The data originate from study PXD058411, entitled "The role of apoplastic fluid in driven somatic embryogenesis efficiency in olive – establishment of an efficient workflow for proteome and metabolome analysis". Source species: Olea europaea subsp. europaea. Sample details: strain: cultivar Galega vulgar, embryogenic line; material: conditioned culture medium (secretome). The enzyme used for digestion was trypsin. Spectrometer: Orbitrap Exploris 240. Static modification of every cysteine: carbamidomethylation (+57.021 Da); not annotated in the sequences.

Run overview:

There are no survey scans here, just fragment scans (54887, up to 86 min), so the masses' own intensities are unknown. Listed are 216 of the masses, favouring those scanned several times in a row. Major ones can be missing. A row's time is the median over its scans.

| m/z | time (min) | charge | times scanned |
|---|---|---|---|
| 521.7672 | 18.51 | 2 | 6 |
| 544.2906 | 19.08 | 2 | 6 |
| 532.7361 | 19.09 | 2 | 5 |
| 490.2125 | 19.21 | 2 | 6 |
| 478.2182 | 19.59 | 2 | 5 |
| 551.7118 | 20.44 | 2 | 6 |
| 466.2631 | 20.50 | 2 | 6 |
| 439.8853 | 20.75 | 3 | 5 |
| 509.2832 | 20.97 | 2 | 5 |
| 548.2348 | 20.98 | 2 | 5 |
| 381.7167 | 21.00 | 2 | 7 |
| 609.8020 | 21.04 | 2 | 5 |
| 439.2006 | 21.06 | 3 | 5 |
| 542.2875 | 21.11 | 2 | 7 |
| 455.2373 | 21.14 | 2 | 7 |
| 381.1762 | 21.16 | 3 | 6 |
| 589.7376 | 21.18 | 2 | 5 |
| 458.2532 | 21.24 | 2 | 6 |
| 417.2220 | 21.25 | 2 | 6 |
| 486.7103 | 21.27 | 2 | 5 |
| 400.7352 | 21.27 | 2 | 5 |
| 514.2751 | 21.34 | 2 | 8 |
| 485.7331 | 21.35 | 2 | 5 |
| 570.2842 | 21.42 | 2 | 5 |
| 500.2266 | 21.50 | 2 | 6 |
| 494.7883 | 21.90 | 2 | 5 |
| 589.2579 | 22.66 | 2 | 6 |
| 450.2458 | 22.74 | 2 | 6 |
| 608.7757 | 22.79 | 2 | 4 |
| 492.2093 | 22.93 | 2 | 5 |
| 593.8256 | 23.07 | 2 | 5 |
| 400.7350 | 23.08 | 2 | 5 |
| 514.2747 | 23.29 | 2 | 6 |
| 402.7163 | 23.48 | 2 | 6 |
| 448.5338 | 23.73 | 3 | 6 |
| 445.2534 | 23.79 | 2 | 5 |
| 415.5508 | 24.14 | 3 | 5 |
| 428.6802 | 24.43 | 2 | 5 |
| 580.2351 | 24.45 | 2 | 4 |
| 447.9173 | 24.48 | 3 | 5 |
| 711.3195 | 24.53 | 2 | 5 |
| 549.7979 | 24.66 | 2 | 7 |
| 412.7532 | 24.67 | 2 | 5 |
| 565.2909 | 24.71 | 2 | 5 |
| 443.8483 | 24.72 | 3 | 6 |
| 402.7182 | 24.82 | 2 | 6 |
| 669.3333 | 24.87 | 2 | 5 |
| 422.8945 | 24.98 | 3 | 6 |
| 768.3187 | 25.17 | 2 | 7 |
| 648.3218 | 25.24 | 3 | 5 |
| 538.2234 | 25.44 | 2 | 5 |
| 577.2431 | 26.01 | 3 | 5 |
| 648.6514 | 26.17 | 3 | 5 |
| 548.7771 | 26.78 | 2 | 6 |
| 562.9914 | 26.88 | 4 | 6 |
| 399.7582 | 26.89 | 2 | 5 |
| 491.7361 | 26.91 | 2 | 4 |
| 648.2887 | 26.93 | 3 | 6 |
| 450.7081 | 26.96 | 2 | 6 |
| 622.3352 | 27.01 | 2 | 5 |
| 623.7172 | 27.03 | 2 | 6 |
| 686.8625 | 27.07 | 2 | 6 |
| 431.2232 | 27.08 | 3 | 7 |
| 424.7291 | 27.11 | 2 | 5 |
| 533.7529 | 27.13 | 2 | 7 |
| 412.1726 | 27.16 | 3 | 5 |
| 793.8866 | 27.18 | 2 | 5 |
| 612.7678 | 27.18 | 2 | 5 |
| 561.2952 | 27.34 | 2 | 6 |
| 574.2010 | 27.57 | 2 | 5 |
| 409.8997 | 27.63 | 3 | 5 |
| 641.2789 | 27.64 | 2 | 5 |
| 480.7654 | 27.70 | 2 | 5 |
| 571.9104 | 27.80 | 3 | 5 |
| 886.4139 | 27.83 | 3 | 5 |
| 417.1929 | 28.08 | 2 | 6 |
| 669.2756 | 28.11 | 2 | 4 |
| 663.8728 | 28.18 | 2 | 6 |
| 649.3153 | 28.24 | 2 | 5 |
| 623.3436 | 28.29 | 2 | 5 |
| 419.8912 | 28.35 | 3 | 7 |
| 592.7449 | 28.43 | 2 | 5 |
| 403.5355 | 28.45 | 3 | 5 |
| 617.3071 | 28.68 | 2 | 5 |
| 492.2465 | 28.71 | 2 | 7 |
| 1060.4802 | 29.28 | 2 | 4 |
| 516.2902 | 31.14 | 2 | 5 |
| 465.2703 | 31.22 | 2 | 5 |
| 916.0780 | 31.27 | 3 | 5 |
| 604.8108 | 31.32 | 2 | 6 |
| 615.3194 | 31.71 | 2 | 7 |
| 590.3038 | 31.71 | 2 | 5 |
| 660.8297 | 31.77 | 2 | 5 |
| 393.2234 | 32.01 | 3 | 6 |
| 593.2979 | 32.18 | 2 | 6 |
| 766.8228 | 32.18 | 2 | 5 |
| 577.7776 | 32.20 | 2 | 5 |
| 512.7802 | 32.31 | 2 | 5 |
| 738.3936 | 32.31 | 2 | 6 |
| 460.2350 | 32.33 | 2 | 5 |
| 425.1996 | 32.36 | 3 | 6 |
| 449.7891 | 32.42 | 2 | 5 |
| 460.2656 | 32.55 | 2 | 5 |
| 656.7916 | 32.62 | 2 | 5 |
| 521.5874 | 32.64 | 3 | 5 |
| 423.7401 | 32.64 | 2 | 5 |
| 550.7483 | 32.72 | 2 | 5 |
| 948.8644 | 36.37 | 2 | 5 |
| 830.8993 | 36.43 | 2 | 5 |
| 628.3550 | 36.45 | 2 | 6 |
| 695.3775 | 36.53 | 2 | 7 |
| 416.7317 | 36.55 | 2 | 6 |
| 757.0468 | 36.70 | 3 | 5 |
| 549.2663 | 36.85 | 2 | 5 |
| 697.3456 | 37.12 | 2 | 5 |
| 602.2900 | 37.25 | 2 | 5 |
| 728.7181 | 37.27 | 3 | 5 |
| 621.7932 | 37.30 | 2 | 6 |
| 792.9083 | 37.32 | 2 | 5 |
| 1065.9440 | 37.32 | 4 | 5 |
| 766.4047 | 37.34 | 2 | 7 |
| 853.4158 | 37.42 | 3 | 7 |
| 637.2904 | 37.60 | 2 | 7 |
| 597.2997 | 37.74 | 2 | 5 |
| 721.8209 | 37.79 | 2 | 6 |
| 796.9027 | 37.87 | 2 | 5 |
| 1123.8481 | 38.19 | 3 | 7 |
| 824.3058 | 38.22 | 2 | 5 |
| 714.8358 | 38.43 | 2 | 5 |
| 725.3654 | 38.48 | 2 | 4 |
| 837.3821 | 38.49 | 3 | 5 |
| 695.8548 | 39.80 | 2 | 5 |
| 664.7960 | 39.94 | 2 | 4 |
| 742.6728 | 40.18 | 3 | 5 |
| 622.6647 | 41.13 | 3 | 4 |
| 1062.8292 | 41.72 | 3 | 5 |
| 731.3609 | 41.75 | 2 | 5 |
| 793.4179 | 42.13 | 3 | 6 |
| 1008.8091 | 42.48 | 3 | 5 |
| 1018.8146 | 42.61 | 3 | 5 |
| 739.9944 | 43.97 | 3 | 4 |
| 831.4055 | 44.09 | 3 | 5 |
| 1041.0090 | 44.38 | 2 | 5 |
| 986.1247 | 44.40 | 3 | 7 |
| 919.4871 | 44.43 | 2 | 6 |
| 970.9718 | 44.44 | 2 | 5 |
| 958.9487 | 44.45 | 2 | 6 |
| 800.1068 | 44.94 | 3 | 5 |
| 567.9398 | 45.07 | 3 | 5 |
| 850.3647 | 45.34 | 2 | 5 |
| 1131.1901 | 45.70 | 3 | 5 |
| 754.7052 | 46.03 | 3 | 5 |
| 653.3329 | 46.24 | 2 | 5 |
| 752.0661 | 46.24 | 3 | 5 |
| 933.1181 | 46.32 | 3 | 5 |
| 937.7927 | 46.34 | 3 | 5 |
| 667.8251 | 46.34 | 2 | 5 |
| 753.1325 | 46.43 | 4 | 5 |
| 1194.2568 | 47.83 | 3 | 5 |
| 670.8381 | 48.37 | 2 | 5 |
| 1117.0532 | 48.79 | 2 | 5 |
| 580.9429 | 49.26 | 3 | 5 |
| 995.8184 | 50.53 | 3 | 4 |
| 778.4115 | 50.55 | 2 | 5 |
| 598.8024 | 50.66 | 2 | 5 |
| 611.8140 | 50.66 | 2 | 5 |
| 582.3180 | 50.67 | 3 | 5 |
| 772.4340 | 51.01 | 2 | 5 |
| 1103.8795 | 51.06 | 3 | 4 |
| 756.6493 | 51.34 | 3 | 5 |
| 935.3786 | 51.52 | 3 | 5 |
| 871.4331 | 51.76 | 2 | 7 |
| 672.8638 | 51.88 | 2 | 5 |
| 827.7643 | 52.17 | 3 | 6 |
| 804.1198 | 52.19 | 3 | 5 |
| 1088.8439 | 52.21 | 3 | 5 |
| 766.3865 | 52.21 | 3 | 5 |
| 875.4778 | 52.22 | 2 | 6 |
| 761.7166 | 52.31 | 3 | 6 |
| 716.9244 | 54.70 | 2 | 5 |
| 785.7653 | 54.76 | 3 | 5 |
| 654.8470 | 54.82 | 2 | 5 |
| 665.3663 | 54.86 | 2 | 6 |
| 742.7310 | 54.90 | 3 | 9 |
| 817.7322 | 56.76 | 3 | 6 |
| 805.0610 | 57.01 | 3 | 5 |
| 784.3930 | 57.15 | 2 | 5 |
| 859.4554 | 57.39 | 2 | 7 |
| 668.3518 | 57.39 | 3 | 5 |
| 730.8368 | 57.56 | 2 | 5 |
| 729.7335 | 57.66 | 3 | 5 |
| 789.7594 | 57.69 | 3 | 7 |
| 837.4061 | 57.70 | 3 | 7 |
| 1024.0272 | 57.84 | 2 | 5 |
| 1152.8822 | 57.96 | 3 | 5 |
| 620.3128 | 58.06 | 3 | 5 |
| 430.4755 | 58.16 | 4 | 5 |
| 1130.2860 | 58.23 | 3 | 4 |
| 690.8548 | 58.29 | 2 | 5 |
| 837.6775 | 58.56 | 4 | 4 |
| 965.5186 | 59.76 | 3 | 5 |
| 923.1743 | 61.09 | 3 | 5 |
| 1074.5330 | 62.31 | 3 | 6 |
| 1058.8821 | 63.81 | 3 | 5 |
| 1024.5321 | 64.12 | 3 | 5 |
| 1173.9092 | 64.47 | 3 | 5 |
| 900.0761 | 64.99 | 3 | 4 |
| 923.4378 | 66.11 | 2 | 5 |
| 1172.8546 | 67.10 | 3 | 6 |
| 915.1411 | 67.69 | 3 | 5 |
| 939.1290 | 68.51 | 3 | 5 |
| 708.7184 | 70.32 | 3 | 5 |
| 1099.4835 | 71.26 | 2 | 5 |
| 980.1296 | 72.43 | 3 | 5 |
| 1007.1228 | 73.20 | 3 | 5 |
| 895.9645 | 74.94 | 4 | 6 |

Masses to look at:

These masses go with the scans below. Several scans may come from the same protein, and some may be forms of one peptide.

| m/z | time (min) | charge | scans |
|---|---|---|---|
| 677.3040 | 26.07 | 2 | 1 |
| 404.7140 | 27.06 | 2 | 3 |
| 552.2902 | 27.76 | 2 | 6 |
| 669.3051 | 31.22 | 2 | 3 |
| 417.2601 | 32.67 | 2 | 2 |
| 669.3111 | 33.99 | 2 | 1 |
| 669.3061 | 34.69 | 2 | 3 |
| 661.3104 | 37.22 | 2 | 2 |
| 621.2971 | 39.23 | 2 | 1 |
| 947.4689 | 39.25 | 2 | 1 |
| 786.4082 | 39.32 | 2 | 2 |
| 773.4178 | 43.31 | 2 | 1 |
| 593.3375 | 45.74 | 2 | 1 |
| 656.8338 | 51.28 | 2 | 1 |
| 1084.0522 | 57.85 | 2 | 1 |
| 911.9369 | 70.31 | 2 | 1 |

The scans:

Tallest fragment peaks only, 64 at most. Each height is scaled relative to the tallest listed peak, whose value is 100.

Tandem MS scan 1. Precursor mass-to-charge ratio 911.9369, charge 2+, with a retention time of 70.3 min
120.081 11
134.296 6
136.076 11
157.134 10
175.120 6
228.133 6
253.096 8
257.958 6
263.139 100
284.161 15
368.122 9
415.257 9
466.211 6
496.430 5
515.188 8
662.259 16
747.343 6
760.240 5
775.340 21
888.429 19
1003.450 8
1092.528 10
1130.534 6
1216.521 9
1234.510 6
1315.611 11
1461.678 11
Interpretation: DHDFFLLDGSSVQVPF (0.99)
Source protein: Serpin-ZX-like (OLEA9_A099013, A0A8S0QAK5)
Peak assignments:
- imm(F), 120.081
- int. VQ, 228.133
- b2, 253.096
- y2, 263.139
- b3, 368.122
- b4, 515.188
- b5, 662.259
- b6, 775.340
- b7, 888.429
- b8, 1003.450
- b11-H2O, 1216.521
- b12-H2O, 1315.611
- b13, 1461.678

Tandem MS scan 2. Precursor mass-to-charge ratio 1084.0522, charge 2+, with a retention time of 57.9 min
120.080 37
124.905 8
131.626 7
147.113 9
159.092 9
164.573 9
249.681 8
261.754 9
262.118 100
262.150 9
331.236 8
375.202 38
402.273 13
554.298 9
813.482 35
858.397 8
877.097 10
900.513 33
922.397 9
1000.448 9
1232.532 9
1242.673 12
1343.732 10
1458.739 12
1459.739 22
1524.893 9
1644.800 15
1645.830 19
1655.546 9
Interpretation: FNIFWDTDNLSPSQVAAIK via the M+1 peak (0.99)
Source protein: Chitinase 2-like (OLEA9_A105678, A0A8S0V714)
Peak assignments:
- imm(F), 120.080
- y1, 147.113
- imm(W), 159.092
- b2, 262.118
- y3, 331.236
- b3, 375.202
- y4, 402.273
- y8, 813.482
- y9, 900.513
- y12, 1242.673
- y14, 1458.739
- y14+i, 1459.739

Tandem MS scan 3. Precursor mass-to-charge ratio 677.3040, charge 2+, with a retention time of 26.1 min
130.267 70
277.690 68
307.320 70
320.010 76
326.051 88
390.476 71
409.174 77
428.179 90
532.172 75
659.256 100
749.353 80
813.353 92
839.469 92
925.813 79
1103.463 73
Interpretation: DPSQLGM(+15.99)SIDM(+15.99)K (0.90)
Source protein: Bifunctional inhibitor/plant lipid transfer protein/seed storage helical domain-containing protein (OLEA9_A080790, A0A8S0UXH5)
Peak assignments:
- y3, 409.174
- b4, 428.179
- y7-CH4SO, 749.353
- y7, 813.353

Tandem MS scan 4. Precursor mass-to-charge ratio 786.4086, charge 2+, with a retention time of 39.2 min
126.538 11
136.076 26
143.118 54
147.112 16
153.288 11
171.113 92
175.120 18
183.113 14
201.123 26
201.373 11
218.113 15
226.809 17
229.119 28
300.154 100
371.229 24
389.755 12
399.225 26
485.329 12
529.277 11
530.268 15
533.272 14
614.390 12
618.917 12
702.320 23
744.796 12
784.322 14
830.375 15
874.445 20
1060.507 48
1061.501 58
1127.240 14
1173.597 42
Interpretation: AVEVIGEVNQWAEK (0.99)
Source protein: Serpin-ZX-like (OLEA9_A099013, A0A8S0QAK5)
Peak assignments:
- a2, 143.118
- y1, 147.112
- b2, 171.113
- int. VE-CO, 201.123
- int. VE, 229.119
- b3, 300.154
- a4, 371.229
- b4, 399.225
- y4, 533.272
- y7, 874.445
- y9, 1060.507
- y9+i, 1061.501
- y10, 1173.597

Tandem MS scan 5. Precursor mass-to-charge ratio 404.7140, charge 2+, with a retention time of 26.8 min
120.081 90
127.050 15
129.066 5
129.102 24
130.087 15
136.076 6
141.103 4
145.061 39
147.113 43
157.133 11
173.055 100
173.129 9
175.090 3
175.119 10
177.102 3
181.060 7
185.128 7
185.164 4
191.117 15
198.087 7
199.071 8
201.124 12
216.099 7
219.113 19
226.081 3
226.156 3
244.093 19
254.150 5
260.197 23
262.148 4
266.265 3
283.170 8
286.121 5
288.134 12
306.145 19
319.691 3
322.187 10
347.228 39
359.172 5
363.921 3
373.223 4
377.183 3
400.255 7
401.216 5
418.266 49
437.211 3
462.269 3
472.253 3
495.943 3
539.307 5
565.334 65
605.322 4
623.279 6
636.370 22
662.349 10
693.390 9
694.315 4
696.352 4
Interpretation: DGAFASLK (0.99)
Source protein: FAS1 domain-containing protein (OLEA9_A081341, A0A8S0T0D1)
Peak assignments:
- imm(F), 120.081
- int. GA, 129.066
- y1-H2O, 129.102
- y1-NH3, 130.087
- a2, 145.061
- y1, 147.113
- b2, 173.055
- int. AF-CO, 191.117
- y4-NH3^2, 201.124
- a3, 216.099
- int. AF, 219.113
- b3-H2O, 226.081
- b3, 244.093
- y2, 260.197
- y5^2, 283.170
- int. FAS-H2O, 288.134
- int. FAS, 306.145
- y3, 347.228
- int. AFAS, 377.183
- y4-H2O, 400.255
- y4, 418.266
- y5, 565.334
- y6, 636.370
- y7, 693.390

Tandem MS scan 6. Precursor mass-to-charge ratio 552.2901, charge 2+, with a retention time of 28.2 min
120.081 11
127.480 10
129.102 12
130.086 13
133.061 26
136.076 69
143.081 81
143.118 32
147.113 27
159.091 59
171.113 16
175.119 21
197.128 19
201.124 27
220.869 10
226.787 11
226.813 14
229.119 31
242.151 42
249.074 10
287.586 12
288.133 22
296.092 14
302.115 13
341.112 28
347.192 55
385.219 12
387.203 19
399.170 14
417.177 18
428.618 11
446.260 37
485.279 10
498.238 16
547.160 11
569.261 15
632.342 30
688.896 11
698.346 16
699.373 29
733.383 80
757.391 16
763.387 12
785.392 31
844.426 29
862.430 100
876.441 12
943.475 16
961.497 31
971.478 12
Interpretation: AAVETWVAEK (0.99)
Source protein: SCP domain-containing protein (OLEA9_A002857, A0A8S0QNP0)
Peak assignments:
- y1-H2O, 129.102
- y1-NH3, 130.086
- b2, 143.081
- int. AV-CO, 143.118
- y1, 147.113
- imm(W), 159.091
- int. AV, 171.113
- int. VE-CO, 201.124
- int. VE, 229.119
- b3, 242.151
- int. TW, 288.133
- y3, 347.192
- int. TWV, 387.203
- int. ETW, 417.177
- y4, 446.260
- y5, 632.342
- y6, 733.383
- b7, 757.391
- y7-H2O, 844.426
- y7, 862.430
- y8, 961.497

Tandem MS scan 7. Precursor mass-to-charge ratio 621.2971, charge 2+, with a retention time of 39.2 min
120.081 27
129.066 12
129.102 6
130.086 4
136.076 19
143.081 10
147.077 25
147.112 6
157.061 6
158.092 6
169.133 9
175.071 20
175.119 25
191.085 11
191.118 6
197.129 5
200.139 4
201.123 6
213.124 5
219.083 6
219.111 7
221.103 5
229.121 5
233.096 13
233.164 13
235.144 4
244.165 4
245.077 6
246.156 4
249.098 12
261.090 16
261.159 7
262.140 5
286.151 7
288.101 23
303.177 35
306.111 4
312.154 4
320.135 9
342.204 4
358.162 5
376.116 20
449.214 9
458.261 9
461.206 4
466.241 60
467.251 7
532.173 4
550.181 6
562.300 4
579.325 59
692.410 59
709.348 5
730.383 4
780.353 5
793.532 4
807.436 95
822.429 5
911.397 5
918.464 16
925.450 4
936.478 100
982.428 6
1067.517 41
Interpretation: SSMEDLLYGAR (0.99)
Source protein: Purple acid phosphatase (OLEA9_A067785, A0A8S0QXU5)
Peak assignments:
- int. GA, 129.066
- imm(Y), 136.076
- a2, 147.077
- b2-H2O, 157.061
- y1-NH3, 158.092
- b2, 175.071
- y1, 175.119
- int. ME-CO, 233.096
- int. ED, 245.077
- y2, 246.156
- int. ME, 261.090
- y3-NH3, 286.151
- b3-H2O, 288.101
- y3, 303.177
- b3, 306.111
- int. DLL, 342.204
- int. EDL, 358.162
- int. MED, 376.116
- y4-NH3, 449.214
- y4, 466.241
- b5-H2O, 532.173
- b5, 550.181
- y5-NH3, 562.300
- y5, 579.325
- y6, 692.410
- y7, 807.436
- y8-H2O, 918.464
- y8, 936.478
- y9, 1067.517

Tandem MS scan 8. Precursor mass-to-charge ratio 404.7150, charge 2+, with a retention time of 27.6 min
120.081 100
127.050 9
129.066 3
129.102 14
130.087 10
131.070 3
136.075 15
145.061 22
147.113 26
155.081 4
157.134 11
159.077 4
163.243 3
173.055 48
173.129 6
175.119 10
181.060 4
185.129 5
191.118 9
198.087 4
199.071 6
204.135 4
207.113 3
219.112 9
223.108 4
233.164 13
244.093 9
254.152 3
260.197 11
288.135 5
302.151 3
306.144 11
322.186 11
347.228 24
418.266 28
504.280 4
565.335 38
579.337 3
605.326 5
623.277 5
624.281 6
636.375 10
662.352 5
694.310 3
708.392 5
The same precursor as scan 5. Recurring here: that scan's b2, b3, y1, y2, y3, y4, y5 and y6.
Interpretation: DGAFASLK (0.99)
Source protein: FAS1 domain-containing protein (OLEA9_A081341, A0A8S0T0D1)
Peak assignments:
- imm(F), 120.081
- int. GA, 129.066
- y1-H2O, 129.102
- y1-NH3, 130.087
- a2, 145.061
- y1, 147.113
- int. AS, 159.077
- b2, 173.055
- int. AF-CO, 191.118
- int. AF, 219.112
- b3, 244.093
- y2, 260.197
- int. FAS-H2O, 288.135
- int. FAS, 306.144
- y3, 347.228
- y4, 418.266
- y5, 565.335
- y6, 636.375

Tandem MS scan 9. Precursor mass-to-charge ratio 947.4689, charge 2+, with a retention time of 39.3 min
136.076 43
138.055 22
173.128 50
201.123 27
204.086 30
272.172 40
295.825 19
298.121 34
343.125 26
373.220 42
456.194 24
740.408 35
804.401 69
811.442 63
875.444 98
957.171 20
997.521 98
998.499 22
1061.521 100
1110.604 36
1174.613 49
Interpretation: SIYGGNQLWAGGM(+15.99)AVTPR (0.90)
Source protein: SCP domain-containing protein (OLEA9_A002857, A0A8S0QNP0)
Peak assignments:
- imm(Y), 136.076
- a2, 173.128
- b2, 201.123
- y2, 272.172
- y3, 373.220
- y8-CH4SO, 740.408
- y8, 804.401
- y9-CH4SO, 811.442
- y9, 875.444
- y10-CH4SO, 997.521
- y10, 1061.521
- y11-CH4SO, 1110.604
- y11, 1174.613

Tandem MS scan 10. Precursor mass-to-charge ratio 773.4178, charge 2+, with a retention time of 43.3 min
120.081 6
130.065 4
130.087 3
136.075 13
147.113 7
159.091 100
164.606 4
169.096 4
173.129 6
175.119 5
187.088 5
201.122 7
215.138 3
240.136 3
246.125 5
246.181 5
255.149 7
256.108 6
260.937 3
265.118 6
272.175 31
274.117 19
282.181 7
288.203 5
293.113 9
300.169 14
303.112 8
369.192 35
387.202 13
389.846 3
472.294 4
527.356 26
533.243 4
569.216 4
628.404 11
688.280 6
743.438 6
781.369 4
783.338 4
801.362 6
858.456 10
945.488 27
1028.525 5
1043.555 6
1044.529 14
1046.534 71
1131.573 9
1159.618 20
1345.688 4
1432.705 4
Interpretation: ISWITSDDTPAIVK (0.90)
Source protein: Purple acid phosphatase (OLEA9_A067785, A0A8S0QXU5)
Peak assignments:
- y1-NH3, 130.087
- y1, 147.113
- imm(W), 159.091
- int. PA, 169.096
- a2, 173.129
- b2, 201.122
- int. IT, 215.138
- int. SW-CO, 246.125
- y2, 246.181
- int. SW-H2O, 256.108
- int. WI-CO, 272.175
- int. SW, 274.117
- int. PAI, 282.181
- int. WI, 300.169
- b3-H2O, 369.192
- b3, 387.202
- y5, 527.356
- y6, 628.404
- y7, 743.438
- y8, 858.456
- y9, 945.488
- y10-H2O, 1028.525
- y10, 1046.534
- y11, 1159.618
- y12, 1345.688

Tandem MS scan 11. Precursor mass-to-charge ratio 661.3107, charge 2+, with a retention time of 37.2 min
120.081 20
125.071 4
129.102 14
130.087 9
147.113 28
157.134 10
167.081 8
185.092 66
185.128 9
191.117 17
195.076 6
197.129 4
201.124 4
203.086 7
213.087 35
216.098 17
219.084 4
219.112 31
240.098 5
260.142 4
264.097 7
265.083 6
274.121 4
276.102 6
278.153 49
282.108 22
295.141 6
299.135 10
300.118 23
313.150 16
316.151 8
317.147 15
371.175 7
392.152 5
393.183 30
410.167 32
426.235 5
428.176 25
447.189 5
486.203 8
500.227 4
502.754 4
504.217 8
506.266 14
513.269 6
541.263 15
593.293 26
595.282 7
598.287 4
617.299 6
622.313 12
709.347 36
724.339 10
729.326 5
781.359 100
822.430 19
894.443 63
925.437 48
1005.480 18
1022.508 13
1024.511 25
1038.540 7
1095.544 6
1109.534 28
Interpretation: DPSQLGMSIDMK (0.99)
Source protein: Bifunctional inhibitor/plant lipid transfer protein/seed storage helical domain-containing protein (OLEA9_A080790, A0A8S0UXH5)
Peak assignments:
- y1-H2O, 129.102
- y1-NH3, 130.087
- y1, 147.113
- a2, 185.092
- b2-H2O, 195.076
- int. SI, 201.124
- b2, 213.087
- int. SQ, 216.098
- y2-H2O, 260.142
- int. GMS, 276.102
- y2, 278.153
- b3-H2O, 282.108
- int. PSQ-H2O, 295.141
- b3, 300.118
- int. PSQ, 313.150
- int. SID, 316.151
- y3, 393.183
- b4-H2O, 410.167
- int. PSQL, 426.235
- b4, 428.176
- int. MSID, 447.189
- y9-H2O^2, 502.754
- y4, 506.266
- a5, 513.269
- b5, 541.263
- y5, 593.293
- y11-NH3^2, 595.282
- b6, 598.287
- y6, 724.339
- b7, 729.326
- y7, 781.359
- y8, 894.443
- y9-NH3, 1005.480
- y9, 1022.508
- y10, 1109.534

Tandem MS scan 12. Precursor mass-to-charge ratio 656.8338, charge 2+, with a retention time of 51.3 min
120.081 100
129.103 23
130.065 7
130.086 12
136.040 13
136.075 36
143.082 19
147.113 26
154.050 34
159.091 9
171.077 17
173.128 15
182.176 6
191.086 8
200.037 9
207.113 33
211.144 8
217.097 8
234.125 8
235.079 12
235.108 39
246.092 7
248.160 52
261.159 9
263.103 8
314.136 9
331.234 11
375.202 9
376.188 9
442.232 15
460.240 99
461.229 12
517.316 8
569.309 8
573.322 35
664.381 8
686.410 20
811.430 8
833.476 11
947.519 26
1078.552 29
Interpretation: FSMNFLLPDTK (0.99)
Source protein: Serpin-ZX-like (OLEA9_A099013, A0A8S0QAK5)
Peak assignments:
- imm(F), 120.081
- y1-H2O, 129.103
- y1-NH3, 130.086
- y1, 147.113
- a2, 207.113
- int. LP, 211.144
- b2-H2O, 217.097
- b2, 235.108
- int. MN, 246.092
- y2, 248.160
- int. FL, 261.159
- int. PDT, 314.136
- int. NFL, 375.202
- y4-H2O, 442.232
- y4, 460.240
- y5, 573.322
- y6, 686.410
- y7, 833.476
- y8, 947.519
- y9, 1078.552

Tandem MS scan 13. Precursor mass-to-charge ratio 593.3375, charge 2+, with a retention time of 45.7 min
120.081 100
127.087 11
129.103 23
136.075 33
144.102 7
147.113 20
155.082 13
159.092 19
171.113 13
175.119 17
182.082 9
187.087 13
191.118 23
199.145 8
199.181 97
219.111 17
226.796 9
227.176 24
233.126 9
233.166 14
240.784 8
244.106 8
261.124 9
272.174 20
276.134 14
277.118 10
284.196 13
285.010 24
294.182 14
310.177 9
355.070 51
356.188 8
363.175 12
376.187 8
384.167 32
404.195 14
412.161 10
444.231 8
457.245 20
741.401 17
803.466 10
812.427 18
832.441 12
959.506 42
Interpretation: LIFANAVYFK (0.90)
Source protein: Serpin-ZX-like (OLEA9_A099013, A0A8S0QAK5)
Peak assignments:
- imm(F), 120.081
- y1-H2O, 129.103
- imm(Y), 136.075
- y1, 147.113
- int. AV, 171.113
- int. FA-CO, 191.118
- a2, 199.181
- int. FA, 219.111
- b2, 227.176
- y2, 294.182
- int. FANA, 404.195
- y3, 457.245
- y6, 741.401
- y7, 812.427
- y8, 959.506

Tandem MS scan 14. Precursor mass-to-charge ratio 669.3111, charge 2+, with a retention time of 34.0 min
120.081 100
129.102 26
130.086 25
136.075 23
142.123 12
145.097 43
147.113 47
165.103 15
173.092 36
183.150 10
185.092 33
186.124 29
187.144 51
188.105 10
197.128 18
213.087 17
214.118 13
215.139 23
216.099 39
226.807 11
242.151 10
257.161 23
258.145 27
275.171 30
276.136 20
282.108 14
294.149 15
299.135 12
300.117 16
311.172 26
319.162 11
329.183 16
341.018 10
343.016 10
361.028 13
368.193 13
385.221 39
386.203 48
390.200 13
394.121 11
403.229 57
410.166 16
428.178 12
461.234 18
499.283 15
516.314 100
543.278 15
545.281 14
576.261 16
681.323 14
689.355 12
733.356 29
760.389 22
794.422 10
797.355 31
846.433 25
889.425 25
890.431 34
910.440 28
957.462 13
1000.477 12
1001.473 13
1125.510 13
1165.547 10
Against scan 11, this peptide measures about 16.00 Da heavier. Recurring here: scan 11's b2, b3, b4 and y1. Moved by the same mass: that scan's y2 to 294.149, y7 to 797.355, y8 to 910.440, y10 to 1125.510.
Interpretation: DPSQLGMSIDM(+15.99)K (0.95)
Source protein: Bifunctional inhibitor/plant lipid transfer protein/seed storage helical domain-containing protein (OLEA9_A080790, A0A8S0UXH5)
Peak assignments:
- y1-H2O, 129.102
- y1-NH3, 130.086
- y1, 147.113
- a2, 185.092
- b2, 213.087
- y2-H2O, 276.136
- b3-H2O, 282.108
- y2, 294.149
- b3, 300.117
- b4-H2O, 410.166
- b4, 428.178
- y7-CH4SO, 733.356
- y7, 797.355
- y8-CH4SO, 846.433
- y8, 910.440
- y10, 1125.510

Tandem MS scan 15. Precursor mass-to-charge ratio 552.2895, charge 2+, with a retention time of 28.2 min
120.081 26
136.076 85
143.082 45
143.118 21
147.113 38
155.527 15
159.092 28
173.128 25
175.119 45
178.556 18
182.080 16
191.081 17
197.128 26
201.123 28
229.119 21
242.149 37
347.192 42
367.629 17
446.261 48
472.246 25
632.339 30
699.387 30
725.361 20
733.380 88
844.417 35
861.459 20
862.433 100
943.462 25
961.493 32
Same precursor as scan 6 and at about the same time. The peaks in common include that scan's b3, y1, y3, y4, y5, y6, y7 and y8.
Interpretation: AAVETWVAEK (0.99)
Source protein: SCP domain-containing protein (OLEA9_A002857, A0A8S0QNP0)
Peak assignments:
- b2, 143.082
- y1, 147.113
- imm(W), 159.092
- int. VE-CO, 201.123
- int. VE, 229.119
- b3, 242.149
- y3, 347.192
- y4, 446.261
- b5, 472.246
- y5, 632.339
- y6, 733.380
- y7-H2O, 844.417
- y7, 862.433
- y8, 961.493

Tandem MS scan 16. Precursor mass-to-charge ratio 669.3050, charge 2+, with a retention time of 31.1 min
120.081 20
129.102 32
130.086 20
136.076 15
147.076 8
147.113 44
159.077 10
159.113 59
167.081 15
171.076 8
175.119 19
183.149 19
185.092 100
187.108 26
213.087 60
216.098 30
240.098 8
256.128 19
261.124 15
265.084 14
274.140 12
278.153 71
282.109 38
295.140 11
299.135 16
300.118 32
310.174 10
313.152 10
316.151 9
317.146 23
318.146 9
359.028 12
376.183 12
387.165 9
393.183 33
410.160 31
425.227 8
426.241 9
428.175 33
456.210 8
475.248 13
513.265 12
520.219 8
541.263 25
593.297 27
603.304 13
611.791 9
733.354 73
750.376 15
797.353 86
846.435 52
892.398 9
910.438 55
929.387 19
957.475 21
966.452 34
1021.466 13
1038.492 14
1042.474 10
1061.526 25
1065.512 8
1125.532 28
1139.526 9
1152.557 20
The same precursor as scan 14, but 3 min earlier. A modification may sit on another residue here, which would move the fragments between the two sites. The peaks in common include scan 14's b2, b3, b4, y1, y7, y8 and y10.
Interpretation: DPSQLGM(+15.99)SIDMK (0.99)
Source protein: Bifunctional inhibitor/plant lipid transfer protein/seed storage helical domain-containing protein (OLEA9_A080790, A0A8S0UXH5)
Peak assignments:
- y1-H2O, 129.102
- y1-NH3, 130.086
- y1, 147.113
- a2, 185.092
- b2, 213.087
- int. SQ, 216.098
- y2-NH3, 261.124
- y2, 278.153
- b3-H2O, 282.109
- int. PSQ-H2O, 295.140
- b3, 300.118
- int. PSQ, 313.152
- int. SID, 316.151
- int. LGM(+15.99), 318.146
- y3, 393.183
- b4, 428.175
- a5, 513.265
- b5, 541.263
- y5, 593.297
- y11^2, 611.791
- y7-CH4SO, 733.354
- y7, 797.353
- y8-CH4SO, 846.435
- y8, 910.438
- y9-NH3, 1021.466
- y9, 1038.492
- y10-CH4SO, 1061.526
- y10, 1125.532

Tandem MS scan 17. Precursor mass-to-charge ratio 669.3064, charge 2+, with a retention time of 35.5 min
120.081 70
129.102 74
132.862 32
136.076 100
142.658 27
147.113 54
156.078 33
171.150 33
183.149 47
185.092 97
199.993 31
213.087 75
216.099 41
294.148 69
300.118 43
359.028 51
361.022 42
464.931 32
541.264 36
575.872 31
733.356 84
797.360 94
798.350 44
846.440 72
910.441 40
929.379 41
Same precursor as scan 16, but 4 min later. A modification may sit on another residue here, which would move the fragments between the two sites. Shared peaks include scan 16's b2, b3, b5, y1, y7 and y8.
Interpretation: DPSQLGMSIDM(+15.99)K (0.95)
Source protein: Bifunctional inhibitor/plant lipid transfer protein/seed storage helical domain-containing protein (OLEA9_A080790, A0A8S0UXH5)
Peak assignments:
- y1-H2O, 129.102
- y1, 147.113
- a2, 185.092
- b2, 213.087
- y2, 294.148
- b3, 300.118
- b5, 541.264
- y7-CH4SO, 733.356
- y7, 797.360
- b8-H2O, 798.350
- y8-CH4SO, 846.440
- y8, 910.441

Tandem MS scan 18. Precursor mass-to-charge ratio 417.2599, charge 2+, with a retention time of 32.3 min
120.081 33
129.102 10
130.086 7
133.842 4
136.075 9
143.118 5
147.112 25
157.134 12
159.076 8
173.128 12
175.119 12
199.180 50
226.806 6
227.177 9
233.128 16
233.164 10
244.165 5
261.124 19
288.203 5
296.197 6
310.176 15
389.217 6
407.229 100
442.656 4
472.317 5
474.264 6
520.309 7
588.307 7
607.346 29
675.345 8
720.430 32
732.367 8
Interpretation: ILSLPYK (0.99)
Source protein: Serpin-ZX-like (OLEA9_A099013, A0A8S0QAK5)
Peak assignments:
- y1-H2O, 129.102
- y1-NH3, 130.086
- imm(Y), 136.075
- y1, 147.112
- a2, 199.180
- b2, 227.177
- int. PY-CO, 233.128
- int. PY, 261.124
- b3-H2O, 296.197
- y2, 310.176
- y3-H2O, 389.217
- y3, 407.229
- y4, 520.309
- y5, 607.346
- y6, 720.430

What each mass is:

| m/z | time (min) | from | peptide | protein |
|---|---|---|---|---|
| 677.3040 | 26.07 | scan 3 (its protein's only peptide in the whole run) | DPSQLGM(+15.99)SIDM(+15.99)K | Bifunctional inhibitor/plant lipid transfer protein/seed storage helical domain-containing protein (A0A8S0UXH5) (rests on one peptide) |
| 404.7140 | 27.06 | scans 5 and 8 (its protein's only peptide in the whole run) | DGAFASLK | FAS1 domain-containing protein (A0A8S0T0D1) (rests on one peptide) |
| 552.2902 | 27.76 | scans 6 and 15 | AAVETWVAEK | SCP domain-containing protein (A0A8S0QNP0) |
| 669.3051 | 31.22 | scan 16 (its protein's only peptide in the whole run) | DPSQLGM(+15.99)SIDMK | Bifunctional inhibitor/plant lipid transfer protein/seed storage helical domain-containing protein (A0A8S0UXH5) (rests on one peptide) |
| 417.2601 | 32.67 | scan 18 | ILSLPYK | Serpin-ZX-like (A0A8S0QAK5) |
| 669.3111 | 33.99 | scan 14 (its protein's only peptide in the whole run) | DPSQLGMSIDM(+15.99)K | Bifunctional inhibitor/plant lipid transfer protein/seed storage helical domain-containing protein (A0A8S0UXH5) (rests on one peptide) |
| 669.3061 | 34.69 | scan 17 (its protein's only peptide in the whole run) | DPSQLGMSIDM(+15.99)K | Bifunctional inhibitor/plant lipid transfer protein/seed storage helical domain-containing protein (A0A8S0UXH5) (rests on one peptide) |
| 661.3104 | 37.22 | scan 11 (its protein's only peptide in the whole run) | DPSQLGMSIDMK | Bifunctional inhibitor/plant lipid transfer protein/seed storage helical domain-containing protein (A0A8S0UXH5) (rests on one peptide) |
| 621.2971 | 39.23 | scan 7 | SSMEDLLYGAR | Purple acid phosphatase (A0A8S0QXU5) |
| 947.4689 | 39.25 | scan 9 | SIYGGNQLWAGGM(+15.99)AVTPR | SCP domain-containing protein (A0A8S0QNP0) |
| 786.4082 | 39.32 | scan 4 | AVEVIGEVNQWAEK | Serpin-ZX-like (A0A8S0QAK5) |
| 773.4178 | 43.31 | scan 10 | ISWITSDDTPAIVK | Purple acid phosphatase (A0A8S0QXU5) |
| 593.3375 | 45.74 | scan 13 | LIFANAVYFK | Serpin-ZX-like (A0A8S0QAK5) |
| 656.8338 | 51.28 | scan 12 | FSMNFLLPDTK | Serpin-ZX-like (A0A8S0QAK5) |
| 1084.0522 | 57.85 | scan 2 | FNIFWDTDNLSPSQVAAIK via the M+1 peak | Chitinase 2-like (A0A8S0V714) |
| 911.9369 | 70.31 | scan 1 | DHDFFLLDGSSVQVPF | Serpin-ZX-like (A0A8S0QAK5) |

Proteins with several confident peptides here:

- Scans 1, 4, 12, 13 and 18: 5 peptides of Serpin-ZX-like (OLEA9_A099013, A0A8S0QAK5). These scans cover residues 131-144, 165-174, 188-203, 220-226 and 234-244 of its 389 residues.
- Scans 6, 9 and 15: 2 peptides of SCP domain-containing protein (OLEA9_A002857, A0A8S0QNP0). These scans cover residues 92-119 of its 272 residues.
- Scans 7 and 10: 2 peptides of Purple acid phosphatase (OLEA9_A067785, A0A8S0QXU5). These scans cover residues 66-79 and 317-327 of its 433 residues.